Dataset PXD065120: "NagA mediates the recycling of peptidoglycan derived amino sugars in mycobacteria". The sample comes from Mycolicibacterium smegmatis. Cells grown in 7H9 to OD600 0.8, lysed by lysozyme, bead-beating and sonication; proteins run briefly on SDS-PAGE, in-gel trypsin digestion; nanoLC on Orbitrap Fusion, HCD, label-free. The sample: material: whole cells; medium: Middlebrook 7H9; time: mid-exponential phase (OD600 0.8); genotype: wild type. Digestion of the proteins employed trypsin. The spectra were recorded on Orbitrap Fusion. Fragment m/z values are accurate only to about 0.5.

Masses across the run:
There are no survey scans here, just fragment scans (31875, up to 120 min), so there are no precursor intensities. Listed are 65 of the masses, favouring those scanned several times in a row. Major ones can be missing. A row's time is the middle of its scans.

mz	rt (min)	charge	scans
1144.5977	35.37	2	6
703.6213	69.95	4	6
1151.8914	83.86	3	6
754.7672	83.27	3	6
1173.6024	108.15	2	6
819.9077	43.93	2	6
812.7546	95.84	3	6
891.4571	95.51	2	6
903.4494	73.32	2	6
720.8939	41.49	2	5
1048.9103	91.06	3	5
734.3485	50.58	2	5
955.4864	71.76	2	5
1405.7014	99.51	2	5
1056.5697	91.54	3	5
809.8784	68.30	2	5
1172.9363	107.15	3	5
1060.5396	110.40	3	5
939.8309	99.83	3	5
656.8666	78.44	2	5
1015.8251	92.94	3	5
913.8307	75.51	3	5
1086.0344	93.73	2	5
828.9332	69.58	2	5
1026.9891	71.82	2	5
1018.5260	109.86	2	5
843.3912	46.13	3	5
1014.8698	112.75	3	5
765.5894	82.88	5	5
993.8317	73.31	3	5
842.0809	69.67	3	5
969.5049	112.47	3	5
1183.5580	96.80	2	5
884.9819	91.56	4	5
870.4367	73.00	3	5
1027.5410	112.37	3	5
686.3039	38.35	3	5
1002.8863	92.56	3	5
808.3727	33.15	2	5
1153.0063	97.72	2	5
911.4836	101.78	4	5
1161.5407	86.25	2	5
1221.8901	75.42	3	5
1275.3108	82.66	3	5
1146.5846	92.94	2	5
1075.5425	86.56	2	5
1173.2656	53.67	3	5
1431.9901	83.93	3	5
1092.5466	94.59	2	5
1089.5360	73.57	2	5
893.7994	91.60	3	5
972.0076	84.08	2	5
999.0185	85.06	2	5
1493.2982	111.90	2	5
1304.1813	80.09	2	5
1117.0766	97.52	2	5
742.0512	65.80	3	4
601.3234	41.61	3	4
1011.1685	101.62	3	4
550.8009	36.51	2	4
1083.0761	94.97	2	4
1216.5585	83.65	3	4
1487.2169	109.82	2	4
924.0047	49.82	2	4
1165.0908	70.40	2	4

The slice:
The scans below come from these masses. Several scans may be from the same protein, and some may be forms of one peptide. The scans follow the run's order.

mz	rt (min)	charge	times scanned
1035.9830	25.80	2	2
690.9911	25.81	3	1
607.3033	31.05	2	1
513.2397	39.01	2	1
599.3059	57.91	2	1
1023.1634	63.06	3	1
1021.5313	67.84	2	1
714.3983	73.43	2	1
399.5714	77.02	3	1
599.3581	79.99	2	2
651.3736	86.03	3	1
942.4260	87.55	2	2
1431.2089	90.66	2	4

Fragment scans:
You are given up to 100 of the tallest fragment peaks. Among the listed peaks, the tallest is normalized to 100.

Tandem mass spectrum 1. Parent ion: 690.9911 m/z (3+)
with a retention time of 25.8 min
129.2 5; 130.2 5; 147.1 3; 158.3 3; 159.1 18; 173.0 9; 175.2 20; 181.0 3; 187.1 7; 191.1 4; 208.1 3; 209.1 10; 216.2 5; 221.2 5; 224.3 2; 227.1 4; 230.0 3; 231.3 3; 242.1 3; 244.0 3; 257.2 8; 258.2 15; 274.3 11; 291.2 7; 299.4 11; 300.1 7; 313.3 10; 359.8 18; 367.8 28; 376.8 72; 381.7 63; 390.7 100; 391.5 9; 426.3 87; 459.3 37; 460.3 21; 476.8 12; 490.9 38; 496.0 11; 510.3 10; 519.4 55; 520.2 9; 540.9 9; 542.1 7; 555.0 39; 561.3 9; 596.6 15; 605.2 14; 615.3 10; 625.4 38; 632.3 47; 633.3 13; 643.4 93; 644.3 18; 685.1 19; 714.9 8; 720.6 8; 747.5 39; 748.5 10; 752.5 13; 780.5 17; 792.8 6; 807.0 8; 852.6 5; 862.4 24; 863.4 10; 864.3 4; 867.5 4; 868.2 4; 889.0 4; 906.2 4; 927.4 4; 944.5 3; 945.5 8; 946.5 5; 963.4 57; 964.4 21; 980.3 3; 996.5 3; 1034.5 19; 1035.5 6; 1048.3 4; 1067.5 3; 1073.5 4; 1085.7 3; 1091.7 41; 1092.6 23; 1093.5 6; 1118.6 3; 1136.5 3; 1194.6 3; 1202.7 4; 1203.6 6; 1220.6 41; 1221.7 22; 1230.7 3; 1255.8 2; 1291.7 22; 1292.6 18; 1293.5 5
Assigned peaks:
ion	m/z
y_1	175.2
y_2	274.3
y_3	460.3
y_4	561.3
y_5	632.3
y_6	747.5
y_7	862.4
y_8	963.4
y_9	1034.5
y_10	1091.7
y_11	1220.6
y_12	1291.7
y_13++	714.9
b_4	459.3
b_6	643.4
b_7	780.5
b_7++	390.7
b_8++	426.3
b_9++	490.9
b_10++	519.4
b_11++	555.0
b_12++	605.2
y_2-NH3	257.2
y_8-H2O	945.5
y_10-H2O	1073.5
y_11-NH3	1203.6
b_2-NH3	227.1
b_6-H2O	625.4
b_10-H2O++	510.3
b_12-H2O++	596.6
a_2	216.2
a_7	752.5
y_5-NH3 or a_6	615.3
p-H2O+++	685.1
imm W	159.1
y_5 isotope	633.3
b_6 isotope	644.3
y_6 isotope	748.5
y_7 isotope	863.4
y_8 isotope	964.4
y_9 isotope	1035.5
y_10 isotope	1092.6
y_11 isotope	1221.7
y_12 isotope	1292.6
Interpretation: SRTNPSHAEGATDDATWVR (almost certain, 99%)

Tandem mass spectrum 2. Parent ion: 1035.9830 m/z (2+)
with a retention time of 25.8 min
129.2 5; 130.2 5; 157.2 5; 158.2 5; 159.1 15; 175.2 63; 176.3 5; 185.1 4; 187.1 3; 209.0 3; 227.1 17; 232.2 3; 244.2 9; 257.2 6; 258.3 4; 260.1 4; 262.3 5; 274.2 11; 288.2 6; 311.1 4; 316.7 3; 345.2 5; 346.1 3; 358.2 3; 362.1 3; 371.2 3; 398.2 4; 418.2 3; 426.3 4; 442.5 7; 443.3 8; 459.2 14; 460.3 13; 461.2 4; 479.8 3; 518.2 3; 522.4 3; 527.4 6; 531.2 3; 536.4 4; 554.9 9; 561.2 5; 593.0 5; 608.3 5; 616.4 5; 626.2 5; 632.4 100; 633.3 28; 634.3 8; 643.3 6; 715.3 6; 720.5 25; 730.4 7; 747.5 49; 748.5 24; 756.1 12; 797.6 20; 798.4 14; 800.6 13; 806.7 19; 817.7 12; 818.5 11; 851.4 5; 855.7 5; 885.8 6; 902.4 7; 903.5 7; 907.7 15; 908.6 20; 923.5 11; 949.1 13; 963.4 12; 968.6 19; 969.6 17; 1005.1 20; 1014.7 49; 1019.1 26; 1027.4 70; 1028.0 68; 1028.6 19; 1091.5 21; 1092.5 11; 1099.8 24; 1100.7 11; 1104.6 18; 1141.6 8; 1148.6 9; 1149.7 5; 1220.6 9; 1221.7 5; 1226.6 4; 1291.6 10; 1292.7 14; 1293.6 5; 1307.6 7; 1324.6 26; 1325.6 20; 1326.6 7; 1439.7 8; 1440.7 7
The same neutral mass as scan 1, at another charge and at about the same time. The peaks in common include scan 1's y_1, y_2, y_4, y_5, y_6, y_10, y_11 and y_12.
Assigned peaks:
ion	m/z
y_1	175.2
y_2	274.2
y_4	561.2
y_5	632.4
y_6	747.5
y_10	1091.5
y_11	1220.6
y_12	1291.6
b_2	244.2
b_3	345.2
b_4	459.2
b_6	643.3
b_8	851.4
b_11++	554.9
b_13	1324.6
b_14	1439.7
b_14++	720.5
b_15++	756.1
b_18++	949.1
y_1-H2O	157.2
y_1-NH3	158.2
y_2-NH3	257.2
y_3-NH3	443.3
y_6-NH3	730.4
b_2-NH3	227.1
b_13-NH3	1307.6
y_8 or b_9-NH3	963.4
p-H2O++	1027.4
p-NH3++	1028.0
imm W	159.1
y_5 isotope	633.3
y_6 isotope	748.5
y_10 isotope	1092.5
y_11 isotope	1221.7
b_13 isotope	1325.6
b_14 isotope	1440.7
Interpretation: SRTNPSHAEGATDDATWVR (almost certain, 99%)

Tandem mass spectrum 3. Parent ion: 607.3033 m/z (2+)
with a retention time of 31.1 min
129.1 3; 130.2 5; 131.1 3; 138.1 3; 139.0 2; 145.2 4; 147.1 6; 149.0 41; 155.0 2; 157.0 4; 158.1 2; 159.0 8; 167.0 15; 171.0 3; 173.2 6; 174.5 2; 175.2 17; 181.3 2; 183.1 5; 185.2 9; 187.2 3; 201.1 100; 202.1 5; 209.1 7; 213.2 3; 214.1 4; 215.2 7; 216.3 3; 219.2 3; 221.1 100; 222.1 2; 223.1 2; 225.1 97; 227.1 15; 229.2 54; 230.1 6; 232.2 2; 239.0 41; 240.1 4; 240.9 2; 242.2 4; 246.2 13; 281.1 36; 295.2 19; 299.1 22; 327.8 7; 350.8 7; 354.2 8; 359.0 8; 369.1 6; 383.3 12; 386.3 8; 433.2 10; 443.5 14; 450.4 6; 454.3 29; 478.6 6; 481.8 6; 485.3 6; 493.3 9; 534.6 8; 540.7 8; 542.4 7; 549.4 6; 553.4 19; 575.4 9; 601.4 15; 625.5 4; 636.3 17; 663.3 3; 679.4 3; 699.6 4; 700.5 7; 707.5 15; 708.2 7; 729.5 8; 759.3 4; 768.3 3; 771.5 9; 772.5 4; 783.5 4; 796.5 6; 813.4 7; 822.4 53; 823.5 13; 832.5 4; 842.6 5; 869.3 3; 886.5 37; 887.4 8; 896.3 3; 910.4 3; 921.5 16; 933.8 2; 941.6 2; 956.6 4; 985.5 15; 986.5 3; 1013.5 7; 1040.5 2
Assigned peaks:
ion	m/z
y_1	175.2
y_2	246.2
y_3	383.3
y_4	454.3
y_5	553.4
y_6	700.5
y_7	771.5
y_8	886.5
y_9	985.5
y_9++	493.3
b_2	229.2
b_8-H2O	813.4
a_2	201.1
y_7 isotope	772.5
y_8 isotope	887.4
y_9 isotope	986.5
Interpretation: DLVDAM(+15.99)VAHAR (almost certain, 99%)

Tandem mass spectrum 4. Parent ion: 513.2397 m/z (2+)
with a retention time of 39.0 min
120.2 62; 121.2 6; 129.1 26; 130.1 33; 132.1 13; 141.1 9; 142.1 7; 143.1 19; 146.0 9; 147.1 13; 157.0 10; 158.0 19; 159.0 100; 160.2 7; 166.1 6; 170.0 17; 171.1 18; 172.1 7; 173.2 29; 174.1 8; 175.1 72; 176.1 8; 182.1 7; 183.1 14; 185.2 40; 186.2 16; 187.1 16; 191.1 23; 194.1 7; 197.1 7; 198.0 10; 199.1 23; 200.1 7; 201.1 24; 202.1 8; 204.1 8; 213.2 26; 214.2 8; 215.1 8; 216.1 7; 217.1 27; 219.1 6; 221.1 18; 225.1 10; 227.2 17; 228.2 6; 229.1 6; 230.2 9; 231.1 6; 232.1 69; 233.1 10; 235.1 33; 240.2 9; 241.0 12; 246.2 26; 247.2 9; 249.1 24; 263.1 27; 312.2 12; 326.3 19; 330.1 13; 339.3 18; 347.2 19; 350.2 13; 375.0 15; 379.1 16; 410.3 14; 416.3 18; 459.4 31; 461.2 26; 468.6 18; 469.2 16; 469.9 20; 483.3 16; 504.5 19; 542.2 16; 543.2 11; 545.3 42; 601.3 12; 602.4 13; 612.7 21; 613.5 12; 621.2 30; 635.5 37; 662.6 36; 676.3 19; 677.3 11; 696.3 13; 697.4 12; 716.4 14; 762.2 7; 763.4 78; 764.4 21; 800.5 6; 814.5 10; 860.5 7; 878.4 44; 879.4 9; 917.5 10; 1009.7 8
Assigned peaks:
ion	m/z
y_1	175.1
y_3	416.3
y_4	545.3
y_5	676.3
y_6	763.4
y_7	878.4
b_2	263.1
b_3	350.2
y_7-H2O	860.5
a_2	235.1
p-H2O++	504.5
y_5 isotope	677.3
y_6 isotope	764.4
y_7 isotope	879.4
Interpretation: FDSMEQLR (almost certain, 99%)

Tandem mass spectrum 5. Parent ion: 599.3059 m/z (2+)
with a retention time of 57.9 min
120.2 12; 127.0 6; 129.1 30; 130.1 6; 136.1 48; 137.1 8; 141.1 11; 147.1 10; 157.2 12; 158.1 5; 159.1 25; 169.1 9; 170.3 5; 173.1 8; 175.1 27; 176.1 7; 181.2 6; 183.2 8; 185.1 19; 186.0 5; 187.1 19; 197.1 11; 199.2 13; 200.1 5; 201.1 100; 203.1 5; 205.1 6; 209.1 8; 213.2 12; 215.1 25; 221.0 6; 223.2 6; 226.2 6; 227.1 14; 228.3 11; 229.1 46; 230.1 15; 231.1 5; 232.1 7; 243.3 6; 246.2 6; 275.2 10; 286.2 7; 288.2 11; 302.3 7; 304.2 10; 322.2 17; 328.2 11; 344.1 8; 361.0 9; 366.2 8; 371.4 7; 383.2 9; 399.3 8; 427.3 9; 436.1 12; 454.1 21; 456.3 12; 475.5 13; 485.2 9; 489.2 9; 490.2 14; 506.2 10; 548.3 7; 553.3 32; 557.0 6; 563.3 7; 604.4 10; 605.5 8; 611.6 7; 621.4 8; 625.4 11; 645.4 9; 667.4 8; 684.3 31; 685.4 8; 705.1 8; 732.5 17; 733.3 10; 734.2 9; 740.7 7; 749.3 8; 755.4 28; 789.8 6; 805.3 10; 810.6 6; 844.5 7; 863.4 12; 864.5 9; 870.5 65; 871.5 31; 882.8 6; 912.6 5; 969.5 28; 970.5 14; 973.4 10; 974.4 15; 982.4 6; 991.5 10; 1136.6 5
Against scan 3, the neutral mass is about 15.99 Da lighter. The peaks in common include scan 3's b_2, y_1, y_2, y_3, y_4 and y_5. Moved by the same mass: scan 3's y_6 to 684.3, y_7 to 755.4, y_8 to 870.5, y_9 to 969.5.
Assigned peaks:
ion	m/z
y_1	175.1
y_2	246.2
y_3	383.2
y_4	454.1
y_5	553.3
y_6	684.3
y_7	755.4
y_8	870.5
y_9	969.5
b_2	229.1
b_3	328.2
b_6	645.4
y_1-H2O	157.2
y_3-NH3	366.2
y_6-NH3	667.4
a_2	201.1
y_6 isotope	685.4
y_8 isotope	871.5
y_9 isotope	970.5
Interpretation: DLVDAMVAHAR (almost certain, 99%)

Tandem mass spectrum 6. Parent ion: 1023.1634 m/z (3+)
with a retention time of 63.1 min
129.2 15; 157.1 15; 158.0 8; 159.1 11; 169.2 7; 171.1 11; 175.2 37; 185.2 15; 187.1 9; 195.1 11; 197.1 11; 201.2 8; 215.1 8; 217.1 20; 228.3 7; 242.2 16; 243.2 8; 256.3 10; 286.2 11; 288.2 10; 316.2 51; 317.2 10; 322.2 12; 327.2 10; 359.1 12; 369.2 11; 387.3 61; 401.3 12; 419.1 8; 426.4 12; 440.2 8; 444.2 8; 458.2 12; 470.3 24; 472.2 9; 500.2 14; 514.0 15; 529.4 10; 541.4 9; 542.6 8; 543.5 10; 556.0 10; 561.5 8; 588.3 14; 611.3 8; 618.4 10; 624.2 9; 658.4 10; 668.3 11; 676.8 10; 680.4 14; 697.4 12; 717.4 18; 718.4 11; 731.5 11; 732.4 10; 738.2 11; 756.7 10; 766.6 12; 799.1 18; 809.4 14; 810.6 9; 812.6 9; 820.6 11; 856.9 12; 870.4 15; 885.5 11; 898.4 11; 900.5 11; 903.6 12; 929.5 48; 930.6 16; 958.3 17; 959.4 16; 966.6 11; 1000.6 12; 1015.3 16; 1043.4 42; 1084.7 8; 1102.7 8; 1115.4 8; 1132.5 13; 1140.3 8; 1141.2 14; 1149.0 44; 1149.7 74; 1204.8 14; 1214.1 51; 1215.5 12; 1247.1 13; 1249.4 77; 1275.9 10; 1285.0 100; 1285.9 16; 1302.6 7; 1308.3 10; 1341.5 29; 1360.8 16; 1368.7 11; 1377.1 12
Assigned peaks:
ion	m/z
y_1	175.2
y_2	322.2
y_4	588.3
y_5	717.4
y_7	929.5
y_17++	1043.4
y_19++	1149.0
y_21++	1249.4
y_22++	1285.0
y_23++	1341.5
b_2	217.1
b_3	316.2
b_4	387.3
b_5	500.2
y_1-H2O	157.1
a_3	288.2
y_5 isotope	718.4
y_7 isotope	930.6
Interpretation: TDVAIAAEPDAHYVLISTRDPDEHEFR (highly likely, 90%)

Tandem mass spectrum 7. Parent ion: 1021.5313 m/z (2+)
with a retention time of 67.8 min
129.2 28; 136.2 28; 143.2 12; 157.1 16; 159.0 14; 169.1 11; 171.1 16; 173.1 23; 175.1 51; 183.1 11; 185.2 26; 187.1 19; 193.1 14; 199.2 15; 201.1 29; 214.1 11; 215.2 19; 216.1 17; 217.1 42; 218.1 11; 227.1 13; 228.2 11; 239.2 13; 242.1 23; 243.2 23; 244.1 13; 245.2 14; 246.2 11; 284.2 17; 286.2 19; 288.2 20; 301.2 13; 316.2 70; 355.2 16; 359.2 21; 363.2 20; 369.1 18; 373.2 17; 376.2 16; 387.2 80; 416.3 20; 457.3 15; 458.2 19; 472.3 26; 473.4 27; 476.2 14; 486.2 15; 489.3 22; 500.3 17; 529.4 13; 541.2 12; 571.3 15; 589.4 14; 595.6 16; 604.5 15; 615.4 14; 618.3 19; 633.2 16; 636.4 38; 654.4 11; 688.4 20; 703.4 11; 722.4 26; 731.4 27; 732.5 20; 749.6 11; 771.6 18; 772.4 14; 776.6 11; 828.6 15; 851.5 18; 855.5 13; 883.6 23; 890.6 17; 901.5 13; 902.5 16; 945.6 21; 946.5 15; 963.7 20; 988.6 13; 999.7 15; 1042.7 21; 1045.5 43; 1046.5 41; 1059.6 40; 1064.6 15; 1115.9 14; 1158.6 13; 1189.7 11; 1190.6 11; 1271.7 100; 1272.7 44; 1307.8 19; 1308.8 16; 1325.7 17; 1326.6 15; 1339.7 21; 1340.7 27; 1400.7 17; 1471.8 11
Against scan 6, the neutral mass is about 1025.42 Da lighter. Recurring here: scan 6's b_2, b_3, b_4, b_5 and y_1. Moved by the same mass, divided by the ion's charge: scan 6's y_19++ to 636.4 (y_11++ here), y_23++ to 828.6 (y_15++ here).
Assigned peaks:
ion	m/z
y_1	175.1
y_3	363.2
y_4	476.2
y_5	589.4
y_6	688.4
y_7	851.5
y_8	988.6
y_9	1059.6
y_11	1271.7
y_11++	636.4
y_12	1400.7
y_13	1471.8
y_15++	828.6
b_2	217.1
b_3	316.2
b_4	387.2
b_5	500.3
b_6	571.3
b_2-H2O	199.2
b_4-H2O	369.1
a_3	288.2
a_4	359.2
a_5	472.3
imm Y	136.2
y_11 isotope	1272.7
Interpretation: TDVAIAAEPDAHYVLISTR (almost certain, 99%)

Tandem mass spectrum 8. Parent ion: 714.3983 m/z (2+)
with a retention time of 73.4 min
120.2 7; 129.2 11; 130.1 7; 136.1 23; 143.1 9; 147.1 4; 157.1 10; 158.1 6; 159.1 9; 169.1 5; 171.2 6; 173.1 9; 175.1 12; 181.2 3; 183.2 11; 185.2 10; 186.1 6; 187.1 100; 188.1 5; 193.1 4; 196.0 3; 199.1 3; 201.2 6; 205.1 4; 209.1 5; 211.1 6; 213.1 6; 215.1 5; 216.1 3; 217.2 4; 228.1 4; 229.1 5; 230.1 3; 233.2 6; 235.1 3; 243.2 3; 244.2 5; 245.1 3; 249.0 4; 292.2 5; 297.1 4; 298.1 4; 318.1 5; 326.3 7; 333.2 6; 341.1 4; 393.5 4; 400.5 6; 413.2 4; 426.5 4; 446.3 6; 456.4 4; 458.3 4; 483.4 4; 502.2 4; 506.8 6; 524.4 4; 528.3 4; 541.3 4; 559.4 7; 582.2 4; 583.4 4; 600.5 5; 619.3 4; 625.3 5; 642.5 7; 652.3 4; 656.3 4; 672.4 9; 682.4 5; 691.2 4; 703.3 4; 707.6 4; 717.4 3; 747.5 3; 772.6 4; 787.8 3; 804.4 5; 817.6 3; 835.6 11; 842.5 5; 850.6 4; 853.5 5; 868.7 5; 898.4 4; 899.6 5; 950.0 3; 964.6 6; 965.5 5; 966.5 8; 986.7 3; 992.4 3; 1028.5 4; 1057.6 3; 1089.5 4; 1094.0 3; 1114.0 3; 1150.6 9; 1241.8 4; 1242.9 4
Assigned peaks:
ion	m/z
y_2	187.1
y_10	1028.5
b_2	185.2
b_6	528.3
b_7	625.3
b_9	853.5
b_10	966.5
b_13	1241.8
y_2-H2O	169.1
y_7-H2O	672.4
b_9-H2O	835.6
a_2	157.1
a_3	228.1
imm F	120.2
b_13 isotope	1242.9
Interpretation: LAAGSKPIDLFGAPA (almost certain, 99%)

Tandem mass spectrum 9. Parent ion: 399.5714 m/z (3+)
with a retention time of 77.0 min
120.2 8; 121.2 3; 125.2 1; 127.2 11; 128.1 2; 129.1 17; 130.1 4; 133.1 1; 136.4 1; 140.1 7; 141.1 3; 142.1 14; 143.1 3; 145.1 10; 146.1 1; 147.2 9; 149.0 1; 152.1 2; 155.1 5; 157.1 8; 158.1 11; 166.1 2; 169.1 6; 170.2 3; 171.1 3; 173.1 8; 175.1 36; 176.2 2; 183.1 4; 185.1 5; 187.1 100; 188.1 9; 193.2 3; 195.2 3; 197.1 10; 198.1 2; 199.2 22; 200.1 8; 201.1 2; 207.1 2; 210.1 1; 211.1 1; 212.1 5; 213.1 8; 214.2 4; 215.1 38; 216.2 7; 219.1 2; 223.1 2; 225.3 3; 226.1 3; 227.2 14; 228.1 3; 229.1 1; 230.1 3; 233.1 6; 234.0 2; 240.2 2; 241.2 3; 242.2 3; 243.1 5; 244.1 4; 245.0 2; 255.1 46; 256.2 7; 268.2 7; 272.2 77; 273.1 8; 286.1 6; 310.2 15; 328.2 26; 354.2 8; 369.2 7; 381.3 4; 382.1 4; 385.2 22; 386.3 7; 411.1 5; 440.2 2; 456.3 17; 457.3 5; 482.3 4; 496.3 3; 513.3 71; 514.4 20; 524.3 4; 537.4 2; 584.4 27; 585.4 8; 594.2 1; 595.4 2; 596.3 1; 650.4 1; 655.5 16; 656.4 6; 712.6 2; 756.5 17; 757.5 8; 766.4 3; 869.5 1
Assigned peaks:
ion	m/z
y_1	175.1
y_2	272.2
y_3	385.2
y_4	456.3
y_5	513.3
y_6	584.4
y_7	655.5
y_8	756.5
y_9	869.5
b_2	215.1
y_1-H2O	157.1
y_1-NH3	158.1
y_5-NH3	496.3
b_2-H2O	197.1
b_3-H2O	310.2
b_5-H2O	524.3
b_6-H2O	595.4
a_2	187.1
b_3 or y_7++	328.2
y_3 isotope	386.3
y_4 isotope	457.3
y_6 isotope	585.4
y_7 isotope	656.4
y_8 isotope	757.5
Interpretation: DVLLTAAGAIPR (almost certain, 99%)

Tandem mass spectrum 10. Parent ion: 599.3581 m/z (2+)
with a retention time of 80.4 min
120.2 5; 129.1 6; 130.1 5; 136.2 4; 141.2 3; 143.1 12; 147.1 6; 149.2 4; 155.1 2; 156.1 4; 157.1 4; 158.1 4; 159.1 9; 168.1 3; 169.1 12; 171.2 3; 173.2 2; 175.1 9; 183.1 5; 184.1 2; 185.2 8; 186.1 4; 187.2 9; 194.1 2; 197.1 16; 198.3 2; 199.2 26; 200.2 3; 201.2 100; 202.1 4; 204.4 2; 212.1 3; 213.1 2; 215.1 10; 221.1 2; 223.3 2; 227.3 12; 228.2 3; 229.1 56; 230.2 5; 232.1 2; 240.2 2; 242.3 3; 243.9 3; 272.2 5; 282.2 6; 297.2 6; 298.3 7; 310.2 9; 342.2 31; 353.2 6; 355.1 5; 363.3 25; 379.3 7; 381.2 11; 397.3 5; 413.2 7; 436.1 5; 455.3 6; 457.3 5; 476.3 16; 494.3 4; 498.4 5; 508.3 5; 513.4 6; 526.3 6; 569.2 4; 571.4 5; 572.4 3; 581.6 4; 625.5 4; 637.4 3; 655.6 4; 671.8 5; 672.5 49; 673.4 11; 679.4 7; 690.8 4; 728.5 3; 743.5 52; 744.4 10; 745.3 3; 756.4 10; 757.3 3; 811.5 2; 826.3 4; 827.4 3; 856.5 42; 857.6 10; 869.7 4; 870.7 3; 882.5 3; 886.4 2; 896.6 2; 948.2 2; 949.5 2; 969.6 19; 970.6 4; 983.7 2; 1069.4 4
Assigned peaks:
ion	m/z
y_1	147.1
y_3	363.3
y_4	476.3
y_6	672.5
y_7	743.5
y_8	856.5
y_9	969.6
b_2	229.1
b_3	342.2
b_4	455.3
b_5	526.3
y_1-H2O	129.1
b_5-H2O	508.3
a_2	201.2
a_5	498.4
y_6 isotope	673.4
y_7 isotope	744.4
y_8 isotope	857.6
y_9 isotope	970.6
Interpretation: DIILAPVISEK (almost certain, 99%)

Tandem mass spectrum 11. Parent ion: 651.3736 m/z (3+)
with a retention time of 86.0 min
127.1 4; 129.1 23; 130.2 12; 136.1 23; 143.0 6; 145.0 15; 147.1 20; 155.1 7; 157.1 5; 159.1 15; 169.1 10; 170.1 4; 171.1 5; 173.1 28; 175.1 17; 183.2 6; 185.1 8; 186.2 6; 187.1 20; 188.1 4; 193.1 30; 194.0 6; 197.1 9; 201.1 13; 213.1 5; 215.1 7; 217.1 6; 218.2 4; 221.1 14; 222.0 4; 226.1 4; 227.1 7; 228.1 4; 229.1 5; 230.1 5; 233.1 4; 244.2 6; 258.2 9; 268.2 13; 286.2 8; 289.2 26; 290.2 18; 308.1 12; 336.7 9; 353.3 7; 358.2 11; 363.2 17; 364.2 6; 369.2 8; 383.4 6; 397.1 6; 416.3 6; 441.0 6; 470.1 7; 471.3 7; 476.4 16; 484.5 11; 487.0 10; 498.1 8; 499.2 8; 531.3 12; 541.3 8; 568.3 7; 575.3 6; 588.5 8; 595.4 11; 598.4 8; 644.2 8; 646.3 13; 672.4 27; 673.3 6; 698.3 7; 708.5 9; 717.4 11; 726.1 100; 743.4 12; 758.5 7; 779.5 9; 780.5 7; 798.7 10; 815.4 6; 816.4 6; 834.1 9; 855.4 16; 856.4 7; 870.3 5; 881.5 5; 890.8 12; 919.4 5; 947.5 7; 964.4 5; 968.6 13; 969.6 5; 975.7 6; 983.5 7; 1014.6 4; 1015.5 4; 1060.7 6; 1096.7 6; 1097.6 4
Relative to scan 10, this peptide measures about 754.40 Da heavier. Shared peaks include that scan's y_1, y_3, y_6 and y_7. Shifted by that mass: scan 10's b_2 to 983.5 (b_9 here), b_3 to 1096.7 (b_10 here).
Assigned peaks:
ion	m/z
y_1	147.1
y_3	363.2
y_5	575.3
y_6	672.4
y_6++	336.7
y_7	743.4
y_13++	726.1
y_15++	834.1
y_16++	890.8
b_2	173.1
b_3	286.2
b_8	870.3
b_9	983.5
b_10	1096.7
y_1-H2O	129.1
b_2-H2O	155.1
b_3-H2O	268.2
a_2	145.0
a_3 or y_2-H2O	258.2
y_4 or y_9-H2O++	476.4
y_6 isotope	673.3
b_10 isotope	1097.6
Interpretation: ATITDPRDIILAPVISEK (almost certain, 99%)

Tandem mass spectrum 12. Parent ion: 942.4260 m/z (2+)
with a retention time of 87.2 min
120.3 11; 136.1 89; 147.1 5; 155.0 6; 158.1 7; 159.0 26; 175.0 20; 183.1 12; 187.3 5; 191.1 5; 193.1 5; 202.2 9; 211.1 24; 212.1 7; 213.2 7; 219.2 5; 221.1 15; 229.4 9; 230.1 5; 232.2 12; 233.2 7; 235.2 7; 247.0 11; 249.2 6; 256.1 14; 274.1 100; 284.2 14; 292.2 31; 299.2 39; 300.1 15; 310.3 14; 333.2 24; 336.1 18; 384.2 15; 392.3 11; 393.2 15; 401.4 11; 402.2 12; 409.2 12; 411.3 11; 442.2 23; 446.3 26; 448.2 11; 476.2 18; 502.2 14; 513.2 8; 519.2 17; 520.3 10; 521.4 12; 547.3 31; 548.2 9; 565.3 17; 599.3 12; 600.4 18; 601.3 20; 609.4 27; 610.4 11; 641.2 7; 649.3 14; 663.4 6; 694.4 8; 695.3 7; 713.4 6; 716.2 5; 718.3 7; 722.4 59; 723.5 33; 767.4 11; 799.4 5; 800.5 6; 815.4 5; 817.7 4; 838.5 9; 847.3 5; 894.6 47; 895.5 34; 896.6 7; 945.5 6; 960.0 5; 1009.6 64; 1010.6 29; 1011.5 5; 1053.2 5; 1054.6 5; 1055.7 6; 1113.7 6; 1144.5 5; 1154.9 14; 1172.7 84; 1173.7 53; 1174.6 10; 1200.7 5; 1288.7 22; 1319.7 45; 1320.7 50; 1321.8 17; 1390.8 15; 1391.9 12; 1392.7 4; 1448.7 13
Assigned peaks:
ion	m/z
y_1	175.0
y_2	232.2
y_3	333.2
y_4	446.3
y_5	609.4
y_6	722.4
y_8	894.6
y_9	1009.6
y_10	1172.7
y_11	1319.7
y_12	1390.8
b_2	159.0
b_3	274.1
b_6	565.3
y_1-NH3	158.1
b_3-H2O	256.1
b_5-H2O	476.2
b_6-H2O	547.3
b_7-H2O	694.4
b_11-H2O	1144.5
a_4	409.2
a_8	847.3
imm F	120.3
imm Y	136.1
b_6-H2O isotope	548.2
y_5 isotope	610.4
y_6 isotope	723.5
y_8 isotope	895.5
y_9 isotope	1010.6
y_10 isotope	1173.7
y_12 isotope	1391.9
Interpretation: TGDYGAFYDGDLYITGR (almost certain, 99%)

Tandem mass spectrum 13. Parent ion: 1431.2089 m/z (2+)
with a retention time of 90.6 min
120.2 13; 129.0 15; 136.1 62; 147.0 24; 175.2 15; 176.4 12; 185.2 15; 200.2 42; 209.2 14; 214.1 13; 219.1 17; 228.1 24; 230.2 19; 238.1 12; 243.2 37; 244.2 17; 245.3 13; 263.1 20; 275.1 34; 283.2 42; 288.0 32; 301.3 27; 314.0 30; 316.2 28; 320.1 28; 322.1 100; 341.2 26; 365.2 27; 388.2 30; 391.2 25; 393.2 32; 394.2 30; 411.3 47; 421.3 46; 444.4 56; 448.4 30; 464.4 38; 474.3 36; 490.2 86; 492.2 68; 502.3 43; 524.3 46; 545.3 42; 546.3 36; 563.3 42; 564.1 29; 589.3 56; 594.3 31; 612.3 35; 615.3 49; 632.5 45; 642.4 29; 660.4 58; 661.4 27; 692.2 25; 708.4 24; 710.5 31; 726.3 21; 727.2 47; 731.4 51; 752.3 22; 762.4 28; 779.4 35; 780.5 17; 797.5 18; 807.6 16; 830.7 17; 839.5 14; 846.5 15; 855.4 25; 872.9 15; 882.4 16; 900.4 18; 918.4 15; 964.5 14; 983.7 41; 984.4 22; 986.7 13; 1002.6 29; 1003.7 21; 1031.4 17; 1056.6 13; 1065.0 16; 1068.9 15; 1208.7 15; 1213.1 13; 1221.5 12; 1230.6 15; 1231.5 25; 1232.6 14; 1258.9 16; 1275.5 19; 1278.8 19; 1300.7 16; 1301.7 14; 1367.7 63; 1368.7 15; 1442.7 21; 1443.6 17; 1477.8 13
Assigned peaks:
ion	m/z
y_1	147.0
y_6	612.3
y_7	726.3
y_8	855.4
y_9	1002.6
y_11	1230.6
y_13	1442.7
y_18++	983.7
b_3	322.1
b_4	421.3
b_5	492.2
b_6	563.3
b_7	710.5
b_8	797.5
y_1-H2O	129.0
y_7-H2O	708.4
y_9-H2O	984.4
b_5-H2O	474.3
b_6-H2O	545.3
b_7-H2O	692.2
b_8-H2O	779.4
a_4	393.2
imm F	120.2
imm Y	136.1
b_8-H2O isotope	780.5
y_9 isotope	1003.7
y_13 isotope	1443.6
Interpretation: TGYVAAFSVPANQLPDEVFENAHSGIK (almost certain, 99%)

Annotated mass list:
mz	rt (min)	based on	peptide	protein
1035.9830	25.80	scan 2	SRTNPSHAEGATDDATWVR	fadD32
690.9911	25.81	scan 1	SRTNPSHAEGATDDATWVR	fadD32
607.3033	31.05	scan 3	DLVDAM(+15.99)VAHAR	CysO-cysteine peptidase (I7FR33)
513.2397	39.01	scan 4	FDSMEQLR	CysO-cysteine peptidase (I7FR33)
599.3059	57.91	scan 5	DLVDAMVAHAR	CysO-cysteine peptidase (I7FR33)
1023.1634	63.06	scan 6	TDVAIAAEPDAHYVLISTRDPDEHEFR	CysO-cysteine peptidase (I7FR33)
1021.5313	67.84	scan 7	TDVAIAAEPDAHYVLISTR	CysO-cysteine peptidase (I7FR33)
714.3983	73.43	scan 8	LAAGSKPIDLFGAPA	rplW
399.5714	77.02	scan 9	DVLLTAAGAIPR	fadD32
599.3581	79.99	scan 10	DIILAPVISEK	rplW
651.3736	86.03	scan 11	ATITDPRDIILAPVISEK	rplW
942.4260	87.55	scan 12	TGDYGAFYDGDLYITGR	fadD32
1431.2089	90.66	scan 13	TGYVAAFSVPANQLPDEVFENAHSGIK	fadD32

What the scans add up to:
- Scans 1, 2, 9, 12 and 13: 4 peptides of Long-chain-fatty-acid--AMP ligase FadD32 (fadD32, A0R618). These scans cover residues 448-483, 513-539 and 585-596 of its 630 residues.
- Scans 3, 4, 5, 6 and 7: 4 peptides of CysO-cysteine peptidase (MSMEI_4780, I7FR33). These scans cover residues 7-17, 55-62 and 91-117 of its 138 residues.
- Scans 8, 10 and 11: 3 peptides of Large ribosomal subunit protein uL23 (rplW, A0QSD3). These scans cover residues 2-19 and 86-100 of its 100 residues.